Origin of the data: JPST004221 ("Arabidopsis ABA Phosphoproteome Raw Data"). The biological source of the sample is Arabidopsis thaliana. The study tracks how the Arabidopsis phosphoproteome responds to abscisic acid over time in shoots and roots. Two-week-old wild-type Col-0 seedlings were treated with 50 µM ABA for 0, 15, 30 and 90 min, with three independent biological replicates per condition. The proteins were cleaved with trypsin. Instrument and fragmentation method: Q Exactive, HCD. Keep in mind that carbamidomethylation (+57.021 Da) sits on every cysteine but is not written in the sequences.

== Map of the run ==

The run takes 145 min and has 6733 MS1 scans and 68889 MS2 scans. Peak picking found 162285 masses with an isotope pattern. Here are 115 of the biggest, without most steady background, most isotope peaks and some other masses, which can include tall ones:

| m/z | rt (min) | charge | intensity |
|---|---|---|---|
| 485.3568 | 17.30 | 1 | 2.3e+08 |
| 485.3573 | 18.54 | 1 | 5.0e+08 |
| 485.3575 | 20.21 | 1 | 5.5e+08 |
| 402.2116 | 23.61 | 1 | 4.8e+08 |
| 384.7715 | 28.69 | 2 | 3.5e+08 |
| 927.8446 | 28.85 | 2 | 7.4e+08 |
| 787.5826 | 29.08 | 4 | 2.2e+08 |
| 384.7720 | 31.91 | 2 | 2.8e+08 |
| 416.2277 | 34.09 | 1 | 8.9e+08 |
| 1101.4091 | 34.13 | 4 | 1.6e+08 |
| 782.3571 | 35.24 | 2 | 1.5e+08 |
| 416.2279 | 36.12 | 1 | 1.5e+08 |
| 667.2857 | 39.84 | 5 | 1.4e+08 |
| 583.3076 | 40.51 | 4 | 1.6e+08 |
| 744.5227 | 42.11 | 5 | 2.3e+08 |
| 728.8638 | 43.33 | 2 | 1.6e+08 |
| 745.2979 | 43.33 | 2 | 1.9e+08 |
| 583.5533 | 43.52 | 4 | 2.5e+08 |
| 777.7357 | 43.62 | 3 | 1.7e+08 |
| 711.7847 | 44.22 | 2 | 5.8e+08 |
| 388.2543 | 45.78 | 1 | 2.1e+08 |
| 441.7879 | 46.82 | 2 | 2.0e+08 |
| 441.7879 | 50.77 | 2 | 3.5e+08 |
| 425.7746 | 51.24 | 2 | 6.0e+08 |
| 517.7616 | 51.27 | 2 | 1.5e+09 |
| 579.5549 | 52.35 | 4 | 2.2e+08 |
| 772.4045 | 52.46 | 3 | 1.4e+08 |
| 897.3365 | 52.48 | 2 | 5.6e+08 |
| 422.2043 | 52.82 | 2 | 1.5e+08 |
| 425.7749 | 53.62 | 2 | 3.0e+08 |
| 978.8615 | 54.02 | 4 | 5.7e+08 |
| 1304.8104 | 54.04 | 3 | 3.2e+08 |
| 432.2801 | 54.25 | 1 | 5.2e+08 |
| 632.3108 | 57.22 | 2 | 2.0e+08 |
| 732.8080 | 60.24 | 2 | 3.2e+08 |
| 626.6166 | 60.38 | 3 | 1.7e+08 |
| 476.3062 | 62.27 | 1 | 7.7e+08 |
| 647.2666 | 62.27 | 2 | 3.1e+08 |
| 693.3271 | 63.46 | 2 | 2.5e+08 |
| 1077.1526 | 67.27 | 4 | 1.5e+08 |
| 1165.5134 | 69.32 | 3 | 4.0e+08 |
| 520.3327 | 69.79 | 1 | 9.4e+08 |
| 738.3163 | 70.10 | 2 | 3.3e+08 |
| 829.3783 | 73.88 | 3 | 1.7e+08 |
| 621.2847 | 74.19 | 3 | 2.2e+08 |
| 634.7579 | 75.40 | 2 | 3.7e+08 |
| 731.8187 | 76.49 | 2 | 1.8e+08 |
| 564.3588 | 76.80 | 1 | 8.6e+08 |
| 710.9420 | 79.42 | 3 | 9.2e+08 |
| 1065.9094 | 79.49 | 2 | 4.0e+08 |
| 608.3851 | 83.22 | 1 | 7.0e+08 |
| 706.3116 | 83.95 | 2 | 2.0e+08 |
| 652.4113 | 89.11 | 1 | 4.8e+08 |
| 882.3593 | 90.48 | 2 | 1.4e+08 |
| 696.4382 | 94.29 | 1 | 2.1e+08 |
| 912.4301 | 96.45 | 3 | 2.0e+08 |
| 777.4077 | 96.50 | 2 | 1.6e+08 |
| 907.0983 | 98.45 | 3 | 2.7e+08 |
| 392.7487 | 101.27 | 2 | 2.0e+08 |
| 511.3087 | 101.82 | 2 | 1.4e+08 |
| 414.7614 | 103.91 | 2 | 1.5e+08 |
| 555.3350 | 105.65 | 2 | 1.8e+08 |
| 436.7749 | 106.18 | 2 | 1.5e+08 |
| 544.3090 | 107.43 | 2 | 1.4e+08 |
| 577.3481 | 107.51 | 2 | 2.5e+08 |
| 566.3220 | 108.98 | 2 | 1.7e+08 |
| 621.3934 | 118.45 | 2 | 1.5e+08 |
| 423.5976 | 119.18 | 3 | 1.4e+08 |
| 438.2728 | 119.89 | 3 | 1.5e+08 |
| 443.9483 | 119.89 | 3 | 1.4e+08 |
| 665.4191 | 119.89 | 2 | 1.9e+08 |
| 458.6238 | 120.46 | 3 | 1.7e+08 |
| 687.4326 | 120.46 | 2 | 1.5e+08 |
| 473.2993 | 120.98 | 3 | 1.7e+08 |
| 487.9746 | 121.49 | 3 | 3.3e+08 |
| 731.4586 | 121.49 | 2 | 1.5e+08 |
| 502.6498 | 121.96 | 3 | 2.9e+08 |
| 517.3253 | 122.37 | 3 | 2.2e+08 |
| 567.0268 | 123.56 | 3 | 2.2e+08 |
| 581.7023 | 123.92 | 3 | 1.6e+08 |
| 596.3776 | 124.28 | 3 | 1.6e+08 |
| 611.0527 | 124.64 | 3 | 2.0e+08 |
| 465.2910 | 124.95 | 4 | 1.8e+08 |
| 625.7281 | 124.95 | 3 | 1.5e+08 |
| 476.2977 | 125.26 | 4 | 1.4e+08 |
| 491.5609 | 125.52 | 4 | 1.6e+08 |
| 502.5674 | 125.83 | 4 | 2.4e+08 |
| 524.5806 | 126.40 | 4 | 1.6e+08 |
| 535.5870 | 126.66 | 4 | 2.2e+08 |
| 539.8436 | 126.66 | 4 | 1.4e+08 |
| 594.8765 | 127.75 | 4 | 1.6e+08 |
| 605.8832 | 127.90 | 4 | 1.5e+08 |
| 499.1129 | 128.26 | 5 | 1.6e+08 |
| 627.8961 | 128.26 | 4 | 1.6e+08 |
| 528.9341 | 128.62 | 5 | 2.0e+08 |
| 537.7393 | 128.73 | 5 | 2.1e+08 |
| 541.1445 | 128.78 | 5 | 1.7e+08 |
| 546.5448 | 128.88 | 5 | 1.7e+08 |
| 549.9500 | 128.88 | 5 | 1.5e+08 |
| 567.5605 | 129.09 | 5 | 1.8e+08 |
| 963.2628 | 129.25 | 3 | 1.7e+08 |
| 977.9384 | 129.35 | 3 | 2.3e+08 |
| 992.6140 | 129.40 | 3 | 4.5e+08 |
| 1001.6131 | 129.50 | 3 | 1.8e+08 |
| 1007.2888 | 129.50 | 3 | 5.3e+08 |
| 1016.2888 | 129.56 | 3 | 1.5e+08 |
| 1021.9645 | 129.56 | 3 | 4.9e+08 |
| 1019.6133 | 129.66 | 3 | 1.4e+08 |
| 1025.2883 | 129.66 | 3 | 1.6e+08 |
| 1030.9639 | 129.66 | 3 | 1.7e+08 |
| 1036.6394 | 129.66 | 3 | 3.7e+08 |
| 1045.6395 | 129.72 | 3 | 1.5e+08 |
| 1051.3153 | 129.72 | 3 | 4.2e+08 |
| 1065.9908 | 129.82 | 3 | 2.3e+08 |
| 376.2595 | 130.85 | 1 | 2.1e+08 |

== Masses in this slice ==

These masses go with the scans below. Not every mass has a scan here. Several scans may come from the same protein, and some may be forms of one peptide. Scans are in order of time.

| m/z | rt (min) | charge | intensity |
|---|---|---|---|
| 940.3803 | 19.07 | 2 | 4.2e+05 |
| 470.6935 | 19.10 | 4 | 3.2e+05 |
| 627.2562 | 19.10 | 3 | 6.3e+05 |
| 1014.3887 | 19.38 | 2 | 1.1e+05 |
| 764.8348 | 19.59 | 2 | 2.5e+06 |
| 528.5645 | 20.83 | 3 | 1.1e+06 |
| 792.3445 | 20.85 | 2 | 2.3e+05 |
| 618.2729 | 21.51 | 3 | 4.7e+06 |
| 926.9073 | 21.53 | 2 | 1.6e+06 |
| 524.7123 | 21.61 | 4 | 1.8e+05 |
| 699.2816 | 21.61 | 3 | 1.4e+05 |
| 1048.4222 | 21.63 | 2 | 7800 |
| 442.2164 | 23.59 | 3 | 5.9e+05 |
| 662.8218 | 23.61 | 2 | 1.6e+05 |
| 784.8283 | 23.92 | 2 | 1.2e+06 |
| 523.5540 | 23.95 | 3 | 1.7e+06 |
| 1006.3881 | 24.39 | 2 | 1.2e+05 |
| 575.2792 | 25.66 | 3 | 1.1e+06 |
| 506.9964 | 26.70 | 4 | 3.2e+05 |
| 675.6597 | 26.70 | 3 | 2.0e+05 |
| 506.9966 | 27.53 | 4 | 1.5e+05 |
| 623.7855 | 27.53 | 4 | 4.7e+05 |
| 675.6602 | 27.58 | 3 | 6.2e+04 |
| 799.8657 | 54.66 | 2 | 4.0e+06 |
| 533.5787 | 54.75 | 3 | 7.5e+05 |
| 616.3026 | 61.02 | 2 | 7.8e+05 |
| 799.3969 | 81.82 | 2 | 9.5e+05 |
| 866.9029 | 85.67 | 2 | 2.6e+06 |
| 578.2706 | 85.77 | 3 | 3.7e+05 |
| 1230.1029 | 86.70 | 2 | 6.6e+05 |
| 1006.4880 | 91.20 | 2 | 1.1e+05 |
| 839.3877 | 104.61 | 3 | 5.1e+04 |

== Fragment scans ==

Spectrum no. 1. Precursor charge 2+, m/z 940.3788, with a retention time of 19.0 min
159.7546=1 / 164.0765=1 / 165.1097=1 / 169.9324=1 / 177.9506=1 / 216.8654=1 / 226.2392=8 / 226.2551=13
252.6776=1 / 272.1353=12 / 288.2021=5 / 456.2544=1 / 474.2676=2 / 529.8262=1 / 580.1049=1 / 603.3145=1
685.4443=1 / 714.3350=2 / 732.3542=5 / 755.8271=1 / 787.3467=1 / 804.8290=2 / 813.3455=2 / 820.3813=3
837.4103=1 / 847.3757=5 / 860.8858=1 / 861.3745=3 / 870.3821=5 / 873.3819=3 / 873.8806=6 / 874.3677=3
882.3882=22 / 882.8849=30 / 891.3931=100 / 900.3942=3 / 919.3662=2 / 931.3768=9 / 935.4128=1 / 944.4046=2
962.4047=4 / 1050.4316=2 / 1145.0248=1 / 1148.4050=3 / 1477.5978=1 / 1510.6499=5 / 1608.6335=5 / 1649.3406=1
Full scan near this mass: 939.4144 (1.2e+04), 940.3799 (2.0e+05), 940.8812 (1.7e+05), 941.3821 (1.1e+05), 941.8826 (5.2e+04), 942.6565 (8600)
Assignment: RDHRAS[Phospho]DDDEEGEIR
Confidence: 0.99
Explained peaks:
- y2+, 288.2021
- y4+, 474.2676
- y5+, 603.3145
- y6+, 732.3542
- y7+, 847.3757
- y8+, 962.4047
- y13+, 1608.6335
- y13++, 804.8290
- b2+, 272.1353
- b9+, 1148.4050
- y4-H2O+, 456.2544
- y6-H2O+, 714.3350
- y8-H2O+, 944.4046
- y13-H3PO4+, 1510.6499
- y13-H3PO4++, 755.8271
- y14-H3PO4++, 813.3455
- b7-H3PO4+, 820.3813
- b8-H3PO4+, 935.4128
- b9-H3PO4+, 1050.4316
- prec-H3PO4++, 891.3931
- prec-H2O++, 931.3768

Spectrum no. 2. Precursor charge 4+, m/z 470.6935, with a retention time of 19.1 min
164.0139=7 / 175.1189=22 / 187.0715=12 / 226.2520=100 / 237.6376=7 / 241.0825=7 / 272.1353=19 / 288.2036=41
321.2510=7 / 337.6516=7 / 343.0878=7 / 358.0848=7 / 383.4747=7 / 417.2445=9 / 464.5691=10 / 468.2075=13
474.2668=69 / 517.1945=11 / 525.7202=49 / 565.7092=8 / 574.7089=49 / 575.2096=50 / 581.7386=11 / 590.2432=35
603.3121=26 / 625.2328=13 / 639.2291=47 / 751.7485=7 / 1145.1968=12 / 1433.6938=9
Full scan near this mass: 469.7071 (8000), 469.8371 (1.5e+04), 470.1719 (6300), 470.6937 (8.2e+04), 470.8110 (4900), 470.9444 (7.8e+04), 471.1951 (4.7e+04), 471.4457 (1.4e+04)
Same neutral mass as scan 1, at another charge and at about the same time. The peaks in common include that scan's b2+, y2+, y4+ and y5+.
Assignment: RDHRAS[Phospho]DDDEEGEIR
Confidence: 0.99
Explained peaks:
- y1+, 175.1189
- y2+, 288.2036
- y3+, 417.2445
- y4+, 474.2668
- y4++, 237.6376
- y5+, 603.3121
- b2+, 272.1353
- b8++, 517.1945
- b9++, 574.7089
- b9+++, 383.4747
- b10++, 639.2291
- b8-H3PO4++, 468.2075
- b9-H3PO4++, 525.7202
- b9-H2O++, 565.7092
- b10-H3PO4++, 590.2432
- internal-EG, 187.0715
- b9++ M+1, 575.2096

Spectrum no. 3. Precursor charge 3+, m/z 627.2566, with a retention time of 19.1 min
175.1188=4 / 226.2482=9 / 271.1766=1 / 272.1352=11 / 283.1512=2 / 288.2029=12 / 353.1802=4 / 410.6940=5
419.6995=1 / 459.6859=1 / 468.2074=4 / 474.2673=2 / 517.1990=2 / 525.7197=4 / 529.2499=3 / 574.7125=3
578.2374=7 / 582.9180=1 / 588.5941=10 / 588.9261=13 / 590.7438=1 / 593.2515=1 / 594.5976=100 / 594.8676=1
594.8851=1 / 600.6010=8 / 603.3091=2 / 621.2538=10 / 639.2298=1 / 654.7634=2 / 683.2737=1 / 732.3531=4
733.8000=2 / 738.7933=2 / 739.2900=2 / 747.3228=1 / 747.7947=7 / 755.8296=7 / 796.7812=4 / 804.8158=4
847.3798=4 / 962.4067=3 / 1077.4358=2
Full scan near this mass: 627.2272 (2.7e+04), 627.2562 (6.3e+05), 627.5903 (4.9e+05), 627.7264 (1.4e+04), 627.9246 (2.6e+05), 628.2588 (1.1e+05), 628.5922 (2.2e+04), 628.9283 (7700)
Same neutral mass as scan 2, in a different charge state and at about the same time. The peaks in common include that scan's b2+, b8++, b9++, b10++, y1+, y2+, y4+ and y5+.
Assignment: RDHRAS[Phospho]DDDEEGEIR
Confidence: 0.99
Explained peaks:
- y1+, 175.1188
- y2+, 288.2029
- y4+, 474.2673
- y5+, 603.3091
- y6+, 732.3531
- y7+, 847.3798
- y8+, 962.4067
- y9+, 1077.4358
- y13++, 804.8158
- b2+, 272.1352
- b4++, 283.1512
- b7++, 459.6859
- b8++, 517.1990
- b9++, 574.7125
- b10++, 639.2298
- b13++, 796.7812
- y2-NH3+, 271.1766
- y13-H3PO4++, 755.8296
- b6-H3PO4++, 353.1802
- b7-H3PO4++, 410.6940
- b8-H3PO4++, 468.2074
- b9-H3PO4++, 525.7197
- b11-H3PO4++, 654.7634
- b12-H3PO4++, 683.2737
- b13-H3PO4++, 747.7947
- prec-H3PO4+++, 594.5976
- prec-H2O+++, 621.2538

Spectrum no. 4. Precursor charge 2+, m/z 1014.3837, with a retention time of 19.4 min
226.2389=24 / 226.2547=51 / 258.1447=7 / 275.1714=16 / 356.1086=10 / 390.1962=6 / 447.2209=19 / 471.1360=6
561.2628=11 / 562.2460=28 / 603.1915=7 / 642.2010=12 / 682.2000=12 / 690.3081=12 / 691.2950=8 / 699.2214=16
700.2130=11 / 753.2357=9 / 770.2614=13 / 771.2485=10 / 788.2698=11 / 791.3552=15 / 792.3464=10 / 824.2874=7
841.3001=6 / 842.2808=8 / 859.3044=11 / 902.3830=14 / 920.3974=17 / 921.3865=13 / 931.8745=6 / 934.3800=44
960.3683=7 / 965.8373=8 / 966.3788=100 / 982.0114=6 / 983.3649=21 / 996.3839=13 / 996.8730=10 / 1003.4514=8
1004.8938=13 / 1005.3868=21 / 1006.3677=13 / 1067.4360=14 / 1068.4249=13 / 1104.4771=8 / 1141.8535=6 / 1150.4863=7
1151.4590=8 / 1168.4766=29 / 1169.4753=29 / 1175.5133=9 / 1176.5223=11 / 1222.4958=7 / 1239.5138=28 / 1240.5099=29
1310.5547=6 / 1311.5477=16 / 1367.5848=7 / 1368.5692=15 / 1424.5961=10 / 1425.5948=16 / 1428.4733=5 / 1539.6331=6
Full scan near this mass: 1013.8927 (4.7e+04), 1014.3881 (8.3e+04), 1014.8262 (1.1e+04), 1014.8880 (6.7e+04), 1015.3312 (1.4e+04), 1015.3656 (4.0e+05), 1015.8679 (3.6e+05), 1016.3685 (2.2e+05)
Assignment: EEDDNGGAATM[Oxidation]ETEN[Deamidated]GDQK
Confidence: 0.95
Explained peaks:
- y2+, 275.1714
- y3+, 390.1962
- y4+, 447.2209
- y5+, 562.2460
- y6+, 691.2950
- y7+, 792.3464
- y8+, 921.3865
- y9+, 1068.4249
- y10+, 1169.4753
- y11+, 1240.5099
- y12+, 1311.5477
- y13+, 1368.5692
- y14+, 1425.5948
- y15+, 1539.6331
- b5+, 603.1915
- b8+, 788.2698
- b9+, 859.3044
- b10+, 960.3683
- y2-NH3+, 258.1447
- y10-H2O+, 1151.4590
- y11-H2O+, 1222.4958
- b3-H2O+, 356.1086
- b4-H2O+, 471.1360
- b6-H2O+, 642.2010
- b7-H2O+, 699.2214
- b7-NH3+, 700.2130
- b8-H2O+, 770.2614
- b8-NH3+, 771.2485
- b9-H2O+, 841.3001
- b9-NH3+, 842.2808
- prec-H2O++, 1005.3868

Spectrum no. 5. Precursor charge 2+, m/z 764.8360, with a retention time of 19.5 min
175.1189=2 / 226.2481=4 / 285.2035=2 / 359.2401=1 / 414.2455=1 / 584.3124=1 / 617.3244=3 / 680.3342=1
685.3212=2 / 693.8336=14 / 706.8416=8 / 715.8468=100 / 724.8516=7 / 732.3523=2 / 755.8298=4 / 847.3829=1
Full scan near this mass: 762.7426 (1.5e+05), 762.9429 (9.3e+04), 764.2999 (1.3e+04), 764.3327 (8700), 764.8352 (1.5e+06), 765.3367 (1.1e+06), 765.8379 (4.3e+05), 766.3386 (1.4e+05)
Assignment: RKETS[Phospho]DDEELAR
Confidence: 0.75
Runners-up: RKET[Phospho]SDDEELAR, 0.25
Explained peaks (best match):
- y1+, 175.1189
- y3+, 359.2401
- y5+, 617.3244
- y6+, 732.3523
- y7+, 847.3829
- b2+, 285.2035
- b3+, 414.2455
- b5-H3PO4+, 584.3124
- prec-H3PO4++, 715.8468
- prec-H2O++, 755.8298

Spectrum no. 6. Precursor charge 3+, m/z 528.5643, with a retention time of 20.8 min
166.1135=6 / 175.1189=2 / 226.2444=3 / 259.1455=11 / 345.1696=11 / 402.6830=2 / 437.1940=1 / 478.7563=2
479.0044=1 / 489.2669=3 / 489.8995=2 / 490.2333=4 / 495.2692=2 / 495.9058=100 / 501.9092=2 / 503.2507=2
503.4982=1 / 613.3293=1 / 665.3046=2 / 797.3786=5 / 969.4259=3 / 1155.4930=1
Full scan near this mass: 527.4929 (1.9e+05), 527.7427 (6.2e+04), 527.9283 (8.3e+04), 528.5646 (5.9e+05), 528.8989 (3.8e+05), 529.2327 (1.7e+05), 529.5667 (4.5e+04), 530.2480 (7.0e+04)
Assignment: RIEVDS[Phospho]DGDGERR
Confidence: 0.99
Explained peaks:
- y1+, 175.1189
- y2++, 166.1135
- y4++, 259.1455
- y6++, 345.1696
- y7++, 402.6830
- b5+, 613.3293
- y8-H3PO4++, 437.1940
- y12-H3PO4++, 665.3046
- b7-H3PO4+, 797.3786
- b9-H3PO4+, 969.4259
- b11-H3PO4+, 1155.4930
- prec-H3PO4+++, 495.9058

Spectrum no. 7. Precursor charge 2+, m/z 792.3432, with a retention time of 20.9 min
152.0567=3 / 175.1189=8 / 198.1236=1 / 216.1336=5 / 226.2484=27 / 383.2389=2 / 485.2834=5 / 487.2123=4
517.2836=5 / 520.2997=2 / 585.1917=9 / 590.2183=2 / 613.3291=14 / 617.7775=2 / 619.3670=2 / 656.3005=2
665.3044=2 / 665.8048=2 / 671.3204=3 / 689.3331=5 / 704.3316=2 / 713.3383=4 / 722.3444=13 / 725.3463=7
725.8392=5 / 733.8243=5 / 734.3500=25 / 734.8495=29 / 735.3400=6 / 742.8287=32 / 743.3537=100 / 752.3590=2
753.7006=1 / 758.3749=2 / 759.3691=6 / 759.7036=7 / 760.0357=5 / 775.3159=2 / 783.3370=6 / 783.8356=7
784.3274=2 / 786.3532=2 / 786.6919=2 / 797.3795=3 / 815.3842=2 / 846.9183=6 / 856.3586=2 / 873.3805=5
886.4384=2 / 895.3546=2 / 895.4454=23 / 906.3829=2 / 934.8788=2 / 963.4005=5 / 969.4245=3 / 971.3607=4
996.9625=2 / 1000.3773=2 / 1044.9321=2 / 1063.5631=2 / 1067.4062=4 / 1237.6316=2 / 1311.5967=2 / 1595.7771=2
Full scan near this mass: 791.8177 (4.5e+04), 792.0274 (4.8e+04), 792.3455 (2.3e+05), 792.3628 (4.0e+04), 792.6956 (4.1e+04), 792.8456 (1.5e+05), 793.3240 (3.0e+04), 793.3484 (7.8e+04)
Assignment: RIEVDS[Phospho]DGDGERR
Confidence: 0.90
Explained peaks:
- y1+, 175.1189
- y4+, 517.2836
- y6+, 689.3331
- y8+, 971.3607
- b5+, 613.3291
- b7+, 895.3546
- b9+, 1067.4062
- y6-H2O+, 671.3204
- y7-H2O+, 786.3532
- y8-H3PO4+, 873.3805
- y12-H3PO4++, 665.3044
- b7-H3PO4+, 797.3795
- b9-H3PO4+, 969.4245
- b12-H3PO4+, 1311.5967
- b12-H3PO4++, 656.3005
- prec-H3PO4++, 743.3537
- prec-H2O++, 783.3370
- prec-NH3++, 783.8356
- y12-H3PO4++ M+1, 665.8048

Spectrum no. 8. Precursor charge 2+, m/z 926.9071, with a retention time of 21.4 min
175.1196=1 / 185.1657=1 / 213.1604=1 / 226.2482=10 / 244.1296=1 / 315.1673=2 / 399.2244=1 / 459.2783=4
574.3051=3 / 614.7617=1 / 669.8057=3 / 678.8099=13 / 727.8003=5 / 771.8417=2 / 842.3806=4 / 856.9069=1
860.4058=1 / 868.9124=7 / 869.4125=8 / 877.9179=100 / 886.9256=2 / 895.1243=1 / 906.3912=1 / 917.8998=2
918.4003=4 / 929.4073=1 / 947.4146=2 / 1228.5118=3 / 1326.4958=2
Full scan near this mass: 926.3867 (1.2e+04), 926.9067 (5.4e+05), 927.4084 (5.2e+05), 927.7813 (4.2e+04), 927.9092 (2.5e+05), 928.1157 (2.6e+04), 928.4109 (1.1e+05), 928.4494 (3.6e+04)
Assignment: VIADKPS[Phospho]DEEDDRQR
Confidence: 0.99
Explained peaks:
- y1+, 175.1196
- y3+, 459.2783
- y4+, 574.3051
- y7+, 947.4146
- y10+, 1326.4958
- y11++, 727.8003
- b2+, 213.1604
- b4+, 399.2244
- b8+, 906.3912
- y7-H2O+, 929.4073
- y10-H3PO4+, 1228.5118
- y10-H3PO4++, 614.7617
- y11-H3PO4++, 678.8099
- y13-H3PO4++, 771.8417
- a2+, 185.1657
- prec-H3PO4++, 877.9179
- prec-H2O++, 917.8998
- prec-NH3++, 918.4003
- internal-DK, 244.1296
- internal-ADK, 315.1673

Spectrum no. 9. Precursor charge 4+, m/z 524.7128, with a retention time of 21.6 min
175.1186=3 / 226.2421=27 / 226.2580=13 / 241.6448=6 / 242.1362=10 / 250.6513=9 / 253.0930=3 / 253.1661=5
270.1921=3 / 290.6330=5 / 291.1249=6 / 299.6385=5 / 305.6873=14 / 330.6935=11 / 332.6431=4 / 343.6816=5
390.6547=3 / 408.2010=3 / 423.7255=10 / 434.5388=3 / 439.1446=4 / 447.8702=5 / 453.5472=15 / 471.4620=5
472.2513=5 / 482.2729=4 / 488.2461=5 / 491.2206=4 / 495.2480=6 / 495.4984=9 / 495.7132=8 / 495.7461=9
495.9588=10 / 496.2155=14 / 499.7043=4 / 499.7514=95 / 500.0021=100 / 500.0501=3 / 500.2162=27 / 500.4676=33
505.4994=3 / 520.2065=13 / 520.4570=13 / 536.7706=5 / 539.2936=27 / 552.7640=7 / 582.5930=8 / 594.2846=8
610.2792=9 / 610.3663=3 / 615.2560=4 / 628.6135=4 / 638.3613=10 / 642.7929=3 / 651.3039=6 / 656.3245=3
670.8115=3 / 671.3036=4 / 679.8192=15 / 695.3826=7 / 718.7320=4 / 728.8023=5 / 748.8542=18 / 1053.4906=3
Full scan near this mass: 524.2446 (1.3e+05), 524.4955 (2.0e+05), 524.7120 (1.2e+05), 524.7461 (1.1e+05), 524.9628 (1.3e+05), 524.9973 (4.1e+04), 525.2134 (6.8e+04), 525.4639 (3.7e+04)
Assignment: DHRAS[Phospho]DDDEEGEIRSER
Confidence: 0.99
Explained peaks:
- y1+, 175.1186
- y5++, 330.6935
- y7++, 423.7255
- y8++, 488.2461
- y9++, 552.7640
- y10++, 610.2792
- y15+++, 615.2560
- y16++++, 495.9588
- b2+, 253.0930
- b7++, 439.1446
- b12++, 718.7320
- b6-H3PO4++, 332.6431
- prec-H3PO4++++, 500.2162
- prec-H2O++++, 520.2065
- prec-NH3++++, 520.4570
- prec-H3PO4++++ M+1, 500.4676

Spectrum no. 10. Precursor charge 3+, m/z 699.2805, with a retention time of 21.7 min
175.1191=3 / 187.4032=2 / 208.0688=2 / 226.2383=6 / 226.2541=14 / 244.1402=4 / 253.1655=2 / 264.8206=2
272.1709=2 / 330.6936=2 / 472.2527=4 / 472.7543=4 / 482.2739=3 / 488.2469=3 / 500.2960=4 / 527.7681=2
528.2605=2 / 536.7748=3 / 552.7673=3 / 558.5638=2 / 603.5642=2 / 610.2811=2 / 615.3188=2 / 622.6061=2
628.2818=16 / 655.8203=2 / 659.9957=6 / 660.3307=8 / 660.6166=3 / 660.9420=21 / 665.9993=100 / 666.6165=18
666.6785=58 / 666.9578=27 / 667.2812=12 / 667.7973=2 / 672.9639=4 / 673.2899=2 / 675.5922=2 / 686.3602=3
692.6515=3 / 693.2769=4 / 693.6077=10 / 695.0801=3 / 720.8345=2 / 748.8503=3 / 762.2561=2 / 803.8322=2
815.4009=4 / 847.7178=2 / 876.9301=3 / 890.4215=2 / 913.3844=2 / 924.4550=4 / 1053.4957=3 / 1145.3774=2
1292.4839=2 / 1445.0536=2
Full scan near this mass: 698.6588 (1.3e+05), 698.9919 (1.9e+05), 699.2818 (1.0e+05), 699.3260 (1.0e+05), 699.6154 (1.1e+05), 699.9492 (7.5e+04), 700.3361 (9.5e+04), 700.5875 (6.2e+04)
Same neutral mass as scan 9, in a different charge state and at about the same time. Shared peaks include scan 9's y1+, y5++, y8++, y9++ and y10++.
Assignment: DHRAS[Phospho]DDDEEGEIRSER
Confidence: 0.90
Explained peaks:
- y1+, 175.1191
- y5++, 330.6936
- y8++, 488.2469
- y9++, 552.7673
- y10++, 610.2811
- y11++, 667.7973
- y16+++, 660.9420
- b6+, 762.2561
- prec-H2O+++, 693.2769
- prec-NH3+++, 693.6077

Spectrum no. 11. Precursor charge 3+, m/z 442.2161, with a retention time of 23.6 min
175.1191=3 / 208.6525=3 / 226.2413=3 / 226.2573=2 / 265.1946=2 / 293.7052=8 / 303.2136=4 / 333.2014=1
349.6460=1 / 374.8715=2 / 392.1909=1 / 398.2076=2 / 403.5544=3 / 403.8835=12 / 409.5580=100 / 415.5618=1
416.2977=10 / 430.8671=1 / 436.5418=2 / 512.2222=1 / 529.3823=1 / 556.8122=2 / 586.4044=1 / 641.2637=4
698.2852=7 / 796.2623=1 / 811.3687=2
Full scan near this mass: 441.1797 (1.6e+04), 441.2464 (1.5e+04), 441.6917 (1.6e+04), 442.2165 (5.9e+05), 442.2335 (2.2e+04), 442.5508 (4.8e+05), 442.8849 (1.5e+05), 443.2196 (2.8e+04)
Assignment: NDRGS[Phospho]EGLLKR
Confidence: 0.99
Explained peaks:
- y1+, 175.1191
- y2+, 303.2136
- y3+, 416.2977
- y3++, 208.6525
- y4+, 529.3823
- y4++, 265.1946
- y5+, 586.4044
- y5++, 293.7052
- b7+, 796.2623
- y10-H3PO4++, 556.8122
- b5-H3PO4+, 512.2222
- b6-H3PO4+, 641.2637
- b7-H3PO4+, 698.2852
- b7-H3PO4++, 349.6460
- b8-H3PO4+, 811.3687
- prec-H3PO4+++, 409.5580
- prec-NH3+++, 436.5418

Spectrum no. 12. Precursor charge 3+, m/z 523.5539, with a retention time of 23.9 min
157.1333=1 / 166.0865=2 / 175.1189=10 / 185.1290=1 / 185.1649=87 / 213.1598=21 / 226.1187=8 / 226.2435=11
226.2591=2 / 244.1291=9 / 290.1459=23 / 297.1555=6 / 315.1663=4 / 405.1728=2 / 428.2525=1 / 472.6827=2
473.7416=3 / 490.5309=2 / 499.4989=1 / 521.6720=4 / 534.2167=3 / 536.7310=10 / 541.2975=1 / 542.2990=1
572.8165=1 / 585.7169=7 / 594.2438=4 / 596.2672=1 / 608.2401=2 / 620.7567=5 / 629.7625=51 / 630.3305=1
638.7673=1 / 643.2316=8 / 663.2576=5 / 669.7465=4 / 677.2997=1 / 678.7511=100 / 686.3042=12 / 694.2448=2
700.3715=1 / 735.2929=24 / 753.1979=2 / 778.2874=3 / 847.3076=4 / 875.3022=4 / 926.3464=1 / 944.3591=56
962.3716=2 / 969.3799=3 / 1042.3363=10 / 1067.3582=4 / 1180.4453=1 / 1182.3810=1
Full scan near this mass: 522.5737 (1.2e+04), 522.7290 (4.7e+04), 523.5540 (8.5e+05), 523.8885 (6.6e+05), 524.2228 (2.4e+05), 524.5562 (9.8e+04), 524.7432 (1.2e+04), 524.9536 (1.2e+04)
Against scan 8, this peptide measures about 284.16 Da lighter. The peaks in common include scan 8's b2+ and y1+. Shifted by that mass, divided by the ion's charge: that scan's y4+ to 290.1459 (y2+ here), y7+ to 663.2576 (y5+ here), y10+ to 1042.3363 (y8+ here), y11++ to 585.7169 (y9++ here).
Assignment: VIADKPS[Phospho]DEEDDR
Confidence: 0.99
Explained peaks:
- y1+, 175.1189
- y2+, 290.1459
- y3+, 405.1728
- y4+, 534.2167
- y5+, 663.2576
- y6+, 778.2874
- y8+, 1042.3363
- y8++, 521.6720
- y9++, 585.7169
- y10++, 643.2316
- y11++, 678.7511
- y12++, 735.2929
- y12+++, 490.5309
- b2+, 213.1598
- y7-H3PO4+, 847.3076
- y8-H3PO4+, 944.3591
- y8-H3PO4++, 472.6827
- y9-H3PO4++, 536.7310
- y10-H3PO4++, 594.2438
- y11-H3PO4++, 629.7625
- y11-H2O++, 669.7465
- y12-H3PO4++, 686.3042
- a2+, 185.1649
- internal-IA-CO, 157.1333
- internal-IA, 185.1290
- internal-DK, 244.1291
- internal-ADK, 315.1663
- internal-IADK, 428.2525
- internal-PS[Phospho]DEED, 753.1979

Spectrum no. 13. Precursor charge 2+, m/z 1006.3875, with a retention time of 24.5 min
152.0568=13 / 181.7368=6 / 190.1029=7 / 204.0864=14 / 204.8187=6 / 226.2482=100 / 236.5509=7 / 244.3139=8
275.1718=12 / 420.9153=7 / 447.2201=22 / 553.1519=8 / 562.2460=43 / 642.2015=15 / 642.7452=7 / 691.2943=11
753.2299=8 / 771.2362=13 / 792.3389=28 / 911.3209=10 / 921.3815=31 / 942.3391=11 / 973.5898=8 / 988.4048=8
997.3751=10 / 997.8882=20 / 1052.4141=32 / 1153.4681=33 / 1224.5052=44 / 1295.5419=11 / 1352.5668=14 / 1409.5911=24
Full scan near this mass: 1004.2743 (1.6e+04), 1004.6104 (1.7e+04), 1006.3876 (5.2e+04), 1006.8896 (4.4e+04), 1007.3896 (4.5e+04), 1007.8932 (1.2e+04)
Relative to scan 4, this peptide measures about 15.99 Da lighter. Shared peaks include that scan's y2+, y4+, y5+, y6+, y7+ and y8+. Moved by the same mass: scan 4's y9+ to 1052.4141, y10+ to 1153.4681, y11+ to 1224.5052, y12+ to 1295.5419, y13+ to 1352.5668.
Assignment: EEDDNGGAATMETEN[Deamidated]GDQK
Confidence: 0.99
Explained peaks:
- y2+, 275.1718
- y4+, 447.2201
- y5+, 562.2460
- y6+, 691.2943
- y7+, 792.3389
- y8+, 921.3815
- y9+, 1052.4141
- y10+, 1153.4681
- y11+, 1224.5052
- y12+, 1295.5419
- y13+, 1352.5668
- y14+, 1409.5911
- b6-H2O+, 642.2015
- b8-NH3+, 771.2362
- b10-H2O+, 942.3391
- prec-H2O++, 997.3751

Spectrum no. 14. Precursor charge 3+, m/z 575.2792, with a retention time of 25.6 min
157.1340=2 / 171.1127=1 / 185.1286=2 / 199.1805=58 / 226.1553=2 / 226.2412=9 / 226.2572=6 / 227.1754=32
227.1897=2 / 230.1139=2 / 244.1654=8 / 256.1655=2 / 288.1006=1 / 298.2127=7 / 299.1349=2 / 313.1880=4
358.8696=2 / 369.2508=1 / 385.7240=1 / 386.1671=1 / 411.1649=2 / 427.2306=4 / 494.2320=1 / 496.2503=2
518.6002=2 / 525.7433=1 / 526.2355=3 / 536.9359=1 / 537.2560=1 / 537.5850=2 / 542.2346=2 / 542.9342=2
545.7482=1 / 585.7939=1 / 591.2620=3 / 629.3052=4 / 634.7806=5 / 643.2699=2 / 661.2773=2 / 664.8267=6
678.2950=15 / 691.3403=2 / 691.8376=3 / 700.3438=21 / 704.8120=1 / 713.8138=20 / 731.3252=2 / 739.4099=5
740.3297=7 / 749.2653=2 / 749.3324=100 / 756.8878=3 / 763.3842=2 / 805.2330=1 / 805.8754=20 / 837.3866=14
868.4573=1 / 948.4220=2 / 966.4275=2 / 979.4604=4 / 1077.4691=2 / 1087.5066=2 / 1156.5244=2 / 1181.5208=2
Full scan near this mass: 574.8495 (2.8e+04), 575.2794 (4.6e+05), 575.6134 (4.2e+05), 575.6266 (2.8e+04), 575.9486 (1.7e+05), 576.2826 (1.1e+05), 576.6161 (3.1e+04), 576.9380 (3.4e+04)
Assignment: ILAASSSQEPSNKS[Phospho]PK
Confidence: 0.98
Explained peaks:
- y2+, 244.1654
- y3+, 411.1649
- y6+, 740.3297
- y7+, 837.3866
- y8+, 966.4275
- y10+, 1181.5208
- y10++, 591.2620
- y11++, 634.7806
- y12++, 678.2950
- y13++, 713.8138
- y14++, 749.3324
- y15++, 805.8754
- y15+++, 537.5850
- b2+, 227.1754
- b3+, 298.2127
- b4+, 369.2508
- y2-H2O+, 226.1553
- y3-H3PO4+, 313.1880
- y7-H3PO4+, 739.4099
- y8-H3PO4+, 868.4573
- y8-H2O+, 948.4220
- y9-NH3+, 1077.4691
- y11-H3PO4++, 585.7939
- y12-H3PO4++, 629.3052
- y13-H3PO4++, 664.8267
- y13-H2O++, 704.8120
- y14-H3PO4++, 700.3438
- y15-H3PO4++, 756.8878
- a2+, 199.1805
- internal-LA-CO, 157.1340
- internal-LA, 185.1286
- internal-AAS, 230.1139
- internal-LAA, 256.1655
- internal-PSN, 299.1349
- internal-PSNK, 427.2306

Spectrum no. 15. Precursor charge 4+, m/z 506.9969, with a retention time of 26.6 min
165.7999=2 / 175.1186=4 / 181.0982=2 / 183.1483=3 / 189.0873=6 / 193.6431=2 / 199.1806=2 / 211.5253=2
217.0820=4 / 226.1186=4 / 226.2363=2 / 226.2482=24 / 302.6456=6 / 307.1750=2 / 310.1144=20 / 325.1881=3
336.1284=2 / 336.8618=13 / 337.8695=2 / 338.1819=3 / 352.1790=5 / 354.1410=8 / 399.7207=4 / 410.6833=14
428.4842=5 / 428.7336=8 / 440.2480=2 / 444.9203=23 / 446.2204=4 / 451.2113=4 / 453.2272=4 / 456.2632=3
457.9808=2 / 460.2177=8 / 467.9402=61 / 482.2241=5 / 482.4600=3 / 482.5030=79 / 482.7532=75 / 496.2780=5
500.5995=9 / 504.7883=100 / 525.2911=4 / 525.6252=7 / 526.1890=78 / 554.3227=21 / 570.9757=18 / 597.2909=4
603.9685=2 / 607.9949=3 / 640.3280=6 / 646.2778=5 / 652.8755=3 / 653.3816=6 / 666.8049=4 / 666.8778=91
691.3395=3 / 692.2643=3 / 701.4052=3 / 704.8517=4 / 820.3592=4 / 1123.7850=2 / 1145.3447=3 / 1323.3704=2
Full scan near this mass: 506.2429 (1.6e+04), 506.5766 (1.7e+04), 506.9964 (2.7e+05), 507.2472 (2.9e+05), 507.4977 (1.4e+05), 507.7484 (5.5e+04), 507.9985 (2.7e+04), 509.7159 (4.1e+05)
Assignment: SEHGDPS[Phospho]KVPLNQRPQR
Confidence: 0.99
Explained peaks:
- y1+, 175.1186
- y6++, 399.7207
- y7++, 456.2632
- y8++, 504.7883
- y8+++, 336.8618
- y9++, 554.3227
- y12+++, 500.5995
- b2+, 217.0820
- b3+, 354.1410
- b5+, 526.1890
- y8-NH3++, 496.2780
- y11-H3PO4++, 652.8755
- y12-H3PO4++, 701.4052
- b3-H2O+, 336.1284
- b7-H3PO4+, 692.2643
- b8-H3PO4+, 820.3592
- b8-H3PO4++, 410.6833
- b9-H3PO4++, 460.2177
- a2+, 189.0873
- prec-H3PO4++++, 482.5030
- internal-PQ, 226.1186
- internal-HGD, 310.1144
- internal-PLN, 325.1881
- prec-H3PO4++++ M+1, 482.7532

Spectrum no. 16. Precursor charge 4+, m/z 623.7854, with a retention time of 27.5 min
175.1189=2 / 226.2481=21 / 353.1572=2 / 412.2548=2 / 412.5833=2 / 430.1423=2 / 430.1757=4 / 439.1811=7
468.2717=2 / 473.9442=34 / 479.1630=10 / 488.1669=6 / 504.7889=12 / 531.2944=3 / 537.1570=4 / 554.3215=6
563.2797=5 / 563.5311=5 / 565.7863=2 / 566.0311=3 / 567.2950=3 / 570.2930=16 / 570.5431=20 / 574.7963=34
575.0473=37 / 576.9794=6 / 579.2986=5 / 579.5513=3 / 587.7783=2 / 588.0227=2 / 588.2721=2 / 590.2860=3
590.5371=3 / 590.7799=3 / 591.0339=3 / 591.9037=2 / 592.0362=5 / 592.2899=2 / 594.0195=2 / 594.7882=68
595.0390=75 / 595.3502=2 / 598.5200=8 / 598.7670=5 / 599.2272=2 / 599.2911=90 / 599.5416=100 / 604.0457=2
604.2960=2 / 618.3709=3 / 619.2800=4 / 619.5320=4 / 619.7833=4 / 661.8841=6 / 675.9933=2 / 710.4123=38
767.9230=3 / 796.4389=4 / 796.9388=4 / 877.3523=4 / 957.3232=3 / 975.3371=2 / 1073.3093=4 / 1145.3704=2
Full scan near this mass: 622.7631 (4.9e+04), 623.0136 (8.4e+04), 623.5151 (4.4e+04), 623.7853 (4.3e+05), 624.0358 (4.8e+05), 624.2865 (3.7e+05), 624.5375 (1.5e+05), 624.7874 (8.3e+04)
Assignment: GS[Phospho]SRS[Phospho]EHGDPSKVPLNQRPQR
Confidence: 0.35
Runners-up: GSS[Phospho]RS[Phospho]EHGDPSKVPLNQRPQR, 0.30; GS[Phospho]S[Phospho]RSEHGDPSKVPLNQRPQR, 0.25
Explained peaks (best match):
- y1+, 175.1189
- y8++, 504.7889
- y9++, 554.3215
- y10++, 618.3709
- y10+++, 412.5833
- y11++, 661.8841
- y12++, 710.4123
- y12+++, 473.9442
- y13++, 767.9230
- y14++, 796.4389
- y14+++, 531.2944
- y15+++, 576.9794
- b9+, 1073.3093
- b9++, 537.1570
- b9-H3PO4+, 975.3371
- b9-H3PO4++, 488.1669
- prec-H3PO4++++, 599.2911
- prec-H2O++++, 619.2800
- prec-NH3++++, 619.5320
- internal-PSKV, 412.2548
- prec-H3PO4++++ M+1, 599.5416
- prec-NH3++++ M+1, 619.7833
- y14++ M+1, 796.9388

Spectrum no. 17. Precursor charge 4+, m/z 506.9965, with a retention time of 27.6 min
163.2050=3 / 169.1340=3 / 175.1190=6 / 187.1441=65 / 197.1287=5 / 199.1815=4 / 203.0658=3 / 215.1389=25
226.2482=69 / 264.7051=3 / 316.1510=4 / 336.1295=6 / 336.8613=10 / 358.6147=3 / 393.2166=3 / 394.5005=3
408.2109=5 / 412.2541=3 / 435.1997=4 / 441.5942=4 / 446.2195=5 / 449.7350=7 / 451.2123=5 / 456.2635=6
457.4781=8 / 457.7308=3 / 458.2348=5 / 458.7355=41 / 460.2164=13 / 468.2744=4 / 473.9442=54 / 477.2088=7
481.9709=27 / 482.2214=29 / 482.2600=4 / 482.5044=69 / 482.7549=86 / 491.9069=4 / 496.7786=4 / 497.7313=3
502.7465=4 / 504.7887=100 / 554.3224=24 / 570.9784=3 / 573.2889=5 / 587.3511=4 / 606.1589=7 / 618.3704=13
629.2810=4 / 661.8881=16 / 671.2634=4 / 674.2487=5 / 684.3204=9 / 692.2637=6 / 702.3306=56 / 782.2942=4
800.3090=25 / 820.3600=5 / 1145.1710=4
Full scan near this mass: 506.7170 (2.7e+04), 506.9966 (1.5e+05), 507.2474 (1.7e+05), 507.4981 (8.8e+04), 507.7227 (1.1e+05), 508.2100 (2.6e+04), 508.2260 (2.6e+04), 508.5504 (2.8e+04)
Same precursor as scan 15. A modification may sit on another residue here, which would move the fragments between the two sites. The peaks in common include that scan's y1+, y7++, y8++, y8+++ and y9++.
Assignment: S[Phospho]EHGDPSKVPLNQRPQR
Confidence: 0.99
Explained peaks:
- y1+, 175.1190
- y7++, 456.2635
- y8++, 504.7887
- y8+++, 336.8613
- y9++, 554.3224
- y10++, 618.3704
- y11++, 661.8881
- y11+++, 441.5942
- y12+++, 473.9442
- b5+, 606.1589
- b3-H3PO4+, 336.1295
- b7-H3PO4+, 692.2637
- b8-H3PO4+, 820.3600
- b9-H3PO4++, 460.2164
- prec-H3PO4++++, 482.5044
- internal-PSKV, 412.2541
- prec-H3PO4++++ M+1, 482.7549

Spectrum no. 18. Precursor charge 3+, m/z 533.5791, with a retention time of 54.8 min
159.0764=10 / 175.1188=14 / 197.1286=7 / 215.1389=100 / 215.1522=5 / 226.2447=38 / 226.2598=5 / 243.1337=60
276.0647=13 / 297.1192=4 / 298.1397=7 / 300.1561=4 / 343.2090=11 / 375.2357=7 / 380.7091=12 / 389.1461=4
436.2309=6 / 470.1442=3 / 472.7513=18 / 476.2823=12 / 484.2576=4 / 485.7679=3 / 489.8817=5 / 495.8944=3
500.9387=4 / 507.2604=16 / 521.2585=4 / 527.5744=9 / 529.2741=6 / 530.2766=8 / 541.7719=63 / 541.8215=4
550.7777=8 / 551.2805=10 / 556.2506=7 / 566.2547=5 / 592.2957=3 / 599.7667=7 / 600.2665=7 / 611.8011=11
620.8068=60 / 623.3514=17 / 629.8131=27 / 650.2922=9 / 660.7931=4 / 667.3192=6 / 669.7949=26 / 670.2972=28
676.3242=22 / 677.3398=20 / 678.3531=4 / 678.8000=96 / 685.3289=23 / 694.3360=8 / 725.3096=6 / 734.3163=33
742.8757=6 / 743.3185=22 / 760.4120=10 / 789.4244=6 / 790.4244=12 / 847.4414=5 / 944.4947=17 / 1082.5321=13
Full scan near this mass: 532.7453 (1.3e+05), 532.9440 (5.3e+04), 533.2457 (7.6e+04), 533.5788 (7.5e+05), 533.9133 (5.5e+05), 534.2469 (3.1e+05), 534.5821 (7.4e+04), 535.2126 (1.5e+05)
Assignment: LEGTSS[Phospho]PSHFTSLR
Confidence: 0.99
Explained peaks:
- y1+, 175.1188
- y3+, 375.2357
- y4+, 476.2823
- y5+, 623.3514
- y6+, 760.4120
- y6++, 380.7091
- y7+, 847.4414
- y8+, 944.4947
- y8++, 472.7513
- y9++, 556.2506
- y10++, 599.7667
- y11++, 650.2922
- y12++, 678.8000
- y13++, 743.3185
- b2+, 243.1337
- b3+, 300.1561
- y9-H3PO4++, 507.2604
- y10-H3PO4++, 550.7777
- y12-H3PO4++, 629.8131
- y12-H2O++, 669.7949
- y13-H3PO4++, 694.3360
- y13-H2O++, 734.3163
- a2+, 215.1389
- prec-H2O+++, 527.5744
- internal-GT, 159.0764
- y10-H3PO4++ M+1, 551.2805
- y10++ M+1, 600.2665
- y12-H2O++ M+1, 670.2972

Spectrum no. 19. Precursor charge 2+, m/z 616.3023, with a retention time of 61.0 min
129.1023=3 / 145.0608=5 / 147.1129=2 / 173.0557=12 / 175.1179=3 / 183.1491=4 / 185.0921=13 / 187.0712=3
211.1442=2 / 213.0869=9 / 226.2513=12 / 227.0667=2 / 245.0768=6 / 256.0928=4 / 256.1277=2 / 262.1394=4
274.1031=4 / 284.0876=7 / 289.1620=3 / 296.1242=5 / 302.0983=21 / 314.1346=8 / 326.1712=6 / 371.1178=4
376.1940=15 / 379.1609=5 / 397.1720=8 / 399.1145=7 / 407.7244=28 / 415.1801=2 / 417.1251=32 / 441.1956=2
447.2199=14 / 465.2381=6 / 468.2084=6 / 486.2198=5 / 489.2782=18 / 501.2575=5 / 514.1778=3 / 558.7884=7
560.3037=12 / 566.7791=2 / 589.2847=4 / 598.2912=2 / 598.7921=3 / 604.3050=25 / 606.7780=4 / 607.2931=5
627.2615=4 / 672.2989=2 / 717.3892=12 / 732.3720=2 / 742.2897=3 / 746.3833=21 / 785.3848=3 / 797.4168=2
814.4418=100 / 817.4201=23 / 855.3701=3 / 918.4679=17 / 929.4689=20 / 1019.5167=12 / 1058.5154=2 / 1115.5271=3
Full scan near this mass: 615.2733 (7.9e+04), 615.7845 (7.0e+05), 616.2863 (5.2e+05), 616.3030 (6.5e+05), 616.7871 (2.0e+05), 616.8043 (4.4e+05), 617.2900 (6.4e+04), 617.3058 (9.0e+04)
Assignment: DPTTAWLGQDK
Confidence: 0.99
Explained peaks:
- y1+, 147.1129
- y2+, 262.1394
- y4+, 447.2199
- y5+, 560.3037
- y6+, 746.3833
- y7+, 817.4201
- y8+, 918.4679
- y9+, 1019.5167
- y10++, 558.7884
- b2+, 213.0869
- b3+, 314.1346
- b4+, 415.1801
- b5+, 486.2198
- b6+, 672.2989
- b7+, 785.3848
- y1-H2O+, 129.1023
- y9-H2O++, 501.2575
- b3-H2O+, 296.1242
- b4-H2O+, 397.1720
- b5-H2O+, 468.2084
- a2+, 185.0921
- prec-H2O++, 607.2931

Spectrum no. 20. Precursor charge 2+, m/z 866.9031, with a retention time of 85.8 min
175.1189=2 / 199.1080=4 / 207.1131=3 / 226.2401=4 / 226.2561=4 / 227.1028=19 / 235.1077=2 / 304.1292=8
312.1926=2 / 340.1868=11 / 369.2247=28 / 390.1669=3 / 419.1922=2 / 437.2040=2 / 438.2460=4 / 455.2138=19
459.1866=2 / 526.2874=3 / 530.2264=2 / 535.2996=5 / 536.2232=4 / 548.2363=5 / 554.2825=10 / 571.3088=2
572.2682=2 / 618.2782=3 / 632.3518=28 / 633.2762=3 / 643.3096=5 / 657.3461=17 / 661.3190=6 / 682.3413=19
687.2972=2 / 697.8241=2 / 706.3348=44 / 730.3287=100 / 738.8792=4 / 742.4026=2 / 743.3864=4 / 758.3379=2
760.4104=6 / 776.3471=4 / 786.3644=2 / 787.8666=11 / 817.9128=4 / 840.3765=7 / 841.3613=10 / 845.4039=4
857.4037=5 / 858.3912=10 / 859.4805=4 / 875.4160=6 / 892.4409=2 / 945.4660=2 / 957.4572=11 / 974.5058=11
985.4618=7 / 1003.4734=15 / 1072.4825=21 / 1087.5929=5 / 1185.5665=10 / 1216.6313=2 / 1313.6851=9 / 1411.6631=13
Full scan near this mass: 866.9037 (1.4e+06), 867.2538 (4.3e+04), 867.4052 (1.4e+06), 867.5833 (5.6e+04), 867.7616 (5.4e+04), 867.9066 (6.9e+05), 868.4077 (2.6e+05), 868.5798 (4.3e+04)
Assignment: ASYPEIDVQPPS[Phospho]PPR
Confidence: 0.99
Explained peaks:
- y1+, 175.1189
- y3+, 369.2247
- y4+, 536.2232
- y5+, 633.2762
- y6+, 730.3287
- y7+, 858.3912
- y8+, 957.4572
- y9+, 1072.4825
- y10+, 1185.5665
- y12+, 1411.6631
- y12++, 706.3348
- y13++, 787.8666
- b4+, 419.1922
- b5+, 548.2363
- b6+, 661.3190
- b7+, 776.3471
- b8+, 875.4160
- b9+, 1003.4734
- y4-H3PO4+, 438.2460
- y5-H3PO4+, 535.2996
- y6-H3PO4+, 632.3518
- y7-H3PO4+, 760.4104
- y7-H2O+, 840.3765
- y7-NH3+, 841.3613
- y8-H3PO4+, 859.4805
- y9-H3PO4+, 974.5058
- y10-H3PO4+, 1087.5929
- y11-H3PO4+, 1216.6313
- y12-H3PO4+, 1313.6851
- y12-H3PO4++, 657.3461
- y12-NH3++, 697.8241
- y13-H3PO4++, 738.8792
- b3-H2O+, 304.1292
- b5-H2O+, 530.2264
- b6-H2O+, 643.3096
- b7-H2O+, 758.3379
- b8-H2O+, 857.4037
- b9-H2O+, 985.4618
- prec-H3PO4++, 817.9128
- internal-PE-CO, 199.1080
- internal-PE, 227.1028
- internal-PEI, 340.1868
- internal-YPE, 390.1669
- internal-PEID, 455.2138
- internal-PEIDV, 554.2825
- internal-PEIDVQ, 682.3413

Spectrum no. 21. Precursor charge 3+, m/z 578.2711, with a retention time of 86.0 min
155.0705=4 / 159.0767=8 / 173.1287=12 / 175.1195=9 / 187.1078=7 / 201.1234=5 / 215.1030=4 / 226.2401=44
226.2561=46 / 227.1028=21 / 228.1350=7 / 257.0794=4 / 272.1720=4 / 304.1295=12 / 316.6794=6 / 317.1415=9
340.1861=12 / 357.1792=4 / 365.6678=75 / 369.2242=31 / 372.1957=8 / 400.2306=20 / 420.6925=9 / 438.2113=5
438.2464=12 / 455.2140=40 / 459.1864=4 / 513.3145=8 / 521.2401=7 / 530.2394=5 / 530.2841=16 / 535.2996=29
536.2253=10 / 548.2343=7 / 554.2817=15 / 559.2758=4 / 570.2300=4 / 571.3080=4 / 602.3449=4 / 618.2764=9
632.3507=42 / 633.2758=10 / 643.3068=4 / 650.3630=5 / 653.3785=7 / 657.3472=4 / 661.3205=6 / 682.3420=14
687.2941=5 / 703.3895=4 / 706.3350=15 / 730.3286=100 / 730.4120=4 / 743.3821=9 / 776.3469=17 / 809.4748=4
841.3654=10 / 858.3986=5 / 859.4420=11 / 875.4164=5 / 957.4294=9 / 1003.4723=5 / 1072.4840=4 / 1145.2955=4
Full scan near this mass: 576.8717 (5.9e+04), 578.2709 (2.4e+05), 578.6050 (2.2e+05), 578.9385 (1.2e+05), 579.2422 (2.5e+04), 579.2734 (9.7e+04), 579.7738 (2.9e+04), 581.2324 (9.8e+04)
The same neutral mass as scan 20, at another charge and at about the same time. The peaks in common include scan 20's b9+, y1+, y3+, y4+, y5+, y6+, y9+ and y12++.
Assignment: ASYPEIDVQPPS[Phospho]PPR
Confidence: 0.99
Explained peaks:
- y1+, 175.1195
- y2+, 272.1720
- y3+, 369.2242
- y4+, 536.2253
- y5+, 633.2758
- y5++, 317.1415
- y6+, 730.3286
- y6++, 365.6678
- y9+, 1072.4840
- y12++, 706.3350
- b2+, 159.0767
- b5+, 548.2343
- b6+, 661.3205
- b7+, 776.3469
- b8+, 875.4164
- b9+, 1003.4723
- y4-H3PO4+, 438.2464
- y5-H3PO4+, 535.2996
- y6-H3PO4+, 632.3507
- y6-H3PO4++, 316.6794
- y7-NH3+, 841.3654
- y7-H2O++, 420.6925
- y12-H3PO4++, 657.3472
- b3-H2O+, 304.1295
- b6-H2O+, 643.3068
- internal-DV-CO, 187.1078
- internal-DV, 215.1030
- internal-PE, 227.1028
- internal-VQ, 228.1350
- internal-PEI, 340.1861
- internal-PEID, 455.2140
- internal-PEIDV, 554.2817
- internal-PEIDVQ, 682.3420

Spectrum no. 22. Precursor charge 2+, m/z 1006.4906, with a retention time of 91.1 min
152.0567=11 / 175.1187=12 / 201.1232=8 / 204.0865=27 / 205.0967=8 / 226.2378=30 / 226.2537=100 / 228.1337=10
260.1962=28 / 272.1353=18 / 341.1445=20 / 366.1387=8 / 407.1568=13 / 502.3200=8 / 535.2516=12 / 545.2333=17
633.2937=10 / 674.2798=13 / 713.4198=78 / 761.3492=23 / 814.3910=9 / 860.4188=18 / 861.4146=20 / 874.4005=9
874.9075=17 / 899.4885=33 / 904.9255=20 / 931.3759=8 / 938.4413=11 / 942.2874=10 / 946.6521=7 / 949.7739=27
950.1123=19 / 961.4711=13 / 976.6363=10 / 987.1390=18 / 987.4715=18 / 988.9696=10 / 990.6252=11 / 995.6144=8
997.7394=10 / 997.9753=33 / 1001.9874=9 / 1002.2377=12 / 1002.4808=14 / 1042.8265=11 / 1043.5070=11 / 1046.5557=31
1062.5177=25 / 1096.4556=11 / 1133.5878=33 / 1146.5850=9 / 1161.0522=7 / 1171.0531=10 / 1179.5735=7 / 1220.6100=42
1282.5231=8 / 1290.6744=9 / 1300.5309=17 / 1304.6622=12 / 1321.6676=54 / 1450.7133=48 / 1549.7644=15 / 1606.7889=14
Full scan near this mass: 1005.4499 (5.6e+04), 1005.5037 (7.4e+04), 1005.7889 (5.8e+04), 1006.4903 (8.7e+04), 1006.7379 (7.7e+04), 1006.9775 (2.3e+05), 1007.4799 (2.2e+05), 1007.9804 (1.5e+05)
Assignment: FGSNGVETSSFGEPNEILK
Confidence: 0.90
Explained peaks:
- y2+, 260.1962
- y4+, 502.3200
- y6+, 713.4198
- y8+, 899.4885
- y9+, 1046.5557
- y10+, 1133.5878
- y11+, 1220.6100
- y12+, 1321.6676
- y13+, 1450.7133
- y14+, 1549.7644
- y15+, 1606.7889
- b2+, 205.0967
- y12-NH3+, 1304.6622
- b6-NH3+, 545.2333
- b7-NH3+, 674.2798
- b11-NH3+, 1096.4556
- b13-NH3+, 1282.5231
- prec-NH3++, 997.9753
- internal-EPN, 341.1445

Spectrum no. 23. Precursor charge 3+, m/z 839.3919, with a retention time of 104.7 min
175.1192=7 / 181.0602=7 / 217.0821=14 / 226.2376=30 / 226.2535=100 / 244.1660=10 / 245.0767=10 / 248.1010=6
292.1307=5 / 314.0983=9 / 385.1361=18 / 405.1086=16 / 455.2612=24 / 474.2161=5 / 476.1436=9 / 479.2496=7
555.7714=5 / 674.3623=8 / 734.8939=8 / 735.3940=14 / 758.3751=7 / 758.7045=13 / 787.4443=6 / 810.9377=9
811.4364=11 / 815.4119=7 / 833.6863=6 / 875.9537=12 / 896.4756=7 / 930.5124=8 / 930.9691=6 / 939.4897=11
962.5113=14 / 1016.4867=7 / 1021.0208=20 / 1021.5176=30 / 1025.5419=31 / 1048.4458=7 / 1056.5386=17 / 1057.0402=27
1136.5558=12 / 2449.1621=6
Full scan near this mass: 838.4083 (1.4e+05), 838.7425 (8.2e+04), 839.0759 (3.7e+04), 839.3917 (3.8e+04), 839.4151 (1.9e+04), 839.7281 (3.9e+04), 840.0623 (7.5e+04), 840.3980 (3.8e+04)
Assignment: DECAYQEMITHLPLCSIPNPK
Confidence: 0.90
Explained peaks:
- y2+, 244.1660
- y4+, 455.2612
- y7+, 815.4119
- y9+, 1025.5419
- y14++, 810.9377
- y16++, 939.4897
- y17++, 1021.0208
- y18++, 1056.5386
- y19++, 1136.5558
- b2+, 245.0767
- b3+, 405.1086
- b4+, 476.1436
- y16-NH3++, 930.9691
- a2+, 217.0821
- y14++ M+1, 811.4364
- y17++ M+1, 1021.5176
- y18++ M+1, 1057.0402

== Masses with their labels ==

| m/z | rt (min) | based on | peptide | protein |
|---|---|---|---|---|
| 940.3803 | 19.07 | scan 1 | RDHRAS[Phospho]DDDEEGEIR | At1g80930/F23A5_23 (Q9SAG7) |
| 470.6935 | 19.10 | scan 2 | RDHRAS[Phospho]DDDEEGEIR | At1g80930/F23A5_23 (Q9SAG7) |
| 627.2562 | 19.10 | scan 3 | RDHRAS[Phospho]DDDEEGEIR | At1g80930/F23A5_23 (Q9SAG7) |
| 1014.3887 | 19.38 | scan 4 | EEDDNGGAATM[Oxidation]ETEN[Deamidated]GDQK | SPDSYN1 |
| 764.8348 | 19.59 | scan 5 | RKETS[Phospho]DDEELAR (site uncertain) | At1g80930/F23A5_23 (Q9SAG7) |
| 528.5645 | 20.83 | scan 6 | RIEVDS[Phospho]DGDGERR | At1g80930/F23A5_23 (Q9SAG7) |
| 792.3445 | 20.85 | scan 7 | RIEVDS[Phospho]DGDGERR | At1g80930/F23A5_23 (Q9SAG7) |
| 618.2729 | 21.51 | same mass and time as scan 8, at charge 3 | VIADKPS[Phospho]DEEDDRQR | At1g80930/F23A5_23 (Q9SAG7) |
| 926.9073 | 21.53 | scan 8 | VIADKPS[Phospho]DEEDDRQR | At1g80930/F23A5_23 (Q9SAG7) |
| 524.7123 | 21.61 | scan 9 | DHRAS[Phospho]DDDEEGEIRSER | At1g80930/F23A5_23 (Q9SAG7) |
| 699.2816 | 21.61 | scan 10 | DHRAS[Phospho]DDDEEGEIRSER | At1g80930/F23A5_23 (Q9SAG7) |
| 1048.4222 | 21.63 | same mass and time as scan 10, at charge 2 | DHRAS[Phospho]DDDEEGEIRSER | At1g80930/F23A5_23 (Q9SAG7) |
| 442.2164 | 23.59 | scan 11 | NDRGS[Phospho]EGLLKR | At1g80930/F23A5_23 (Q9SAG7) |
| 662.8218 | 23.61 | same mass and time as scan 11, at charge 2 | NDRGS[Phospho]EGLLKR | At1g80930/F23A5_23 (Q9SAG7) |
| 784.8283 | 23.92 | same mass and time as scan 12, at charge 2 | VIADKPS[Phospho]DEEDDR | At1g80930/F23A5_23 (Q9SAG7) |
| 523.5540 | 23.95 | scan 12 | VIADKPS[Phospho]DEEDDR | At1g80930/F23A5_23 (Q9SAG7) |
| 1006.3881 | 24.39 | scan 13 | EEDDNGGAATMETEN[Deamidated]GDQK | SPDSYN1 |
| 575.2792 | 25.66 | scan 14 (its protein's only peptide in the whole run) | ILAASSSQEPSNKS[Phospho]PK | COG8 (rests on one peptide) |
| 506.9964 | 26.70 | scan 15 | SEHGDPS[Phospho]KVPLNQRPQR | NHL6 |
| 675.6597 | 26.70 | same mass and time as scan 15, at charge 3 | SEHGDPS[Phospho]KVPLNQRPQR | NHL6 |
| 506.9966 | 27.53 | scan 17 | S[Phospho]EHGDPSKVPLNQRPQR | NHL6 |
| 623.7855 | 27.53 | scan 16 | GS[Phospho]SRS[Phospho]EHGDPSKVPLNQRPQR (site uncertain) | NHL6 |
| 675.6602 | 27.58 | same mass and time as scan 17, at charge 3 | S[Phospho]EHGDPSKVPLNQRPQR | NHL6 |
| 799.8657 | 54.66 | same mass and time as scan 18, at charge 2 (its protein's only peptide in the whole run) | LEGTSS[Phospho]PSHFTSLR | ATG18B (rests on one peptide) |
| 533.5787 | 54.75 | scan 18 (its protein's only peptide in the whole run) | LEGTSS[Phospho]PSHFTSLR | ATG18B (rests on one peptide) |
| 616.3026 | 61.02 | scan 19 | DPTTAWLGQDK | CWINV1 |
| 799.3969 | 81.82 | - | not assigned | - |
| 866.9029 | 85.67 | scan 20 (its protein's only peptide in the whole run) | ASYPEIDVQPPS[Phospho]PPR | MTA (rests on one peptide) |
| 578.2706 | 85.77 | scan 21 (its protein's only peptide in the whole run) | ASYPEIDVQPPS[Phospho]PPR | MTA (rests on one peptide) |
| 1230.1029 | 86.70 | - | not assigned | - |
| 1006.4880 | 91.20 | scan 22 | FGSNGVETSSFGEPNEILK | CWINV1 |
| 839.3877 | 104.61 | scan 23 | DECAYQEMITHLPLCSIPNPK | SPDSYN1 |

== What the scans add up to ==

- Scans 1, 2, 3, 5, 6, 7, 8, 9, 10, 11 and 12: 7 peptides of At1g80930/F23A5_23 (At1g80930, Q9SAG7). These scans cover residues 76-87, 107-119, 181-195, 208-225 and 231-241 of its 900 residues.
- Scans 4, 13 and 23: 2 peptides of Spermidine synthase 1 (SPDSYN1, Q9ZUB3). These scans cover residues 16-34 and 102-122 of its 334 residues.
- Scans 15, 16 and 17: 2 peptides of NDR1/HIN1-like protein 6 (NHL6, Q8LD98). These scans cover residues 28-48 of its 252 residues.
- Scans 19 and 22: 2 peptides of Beta-fructofuranosidase, insoluble isoenzyme CWINV1 (CWINV1, Q43866). These scans cover residues 192-202 and 256-274 of its 584 residues.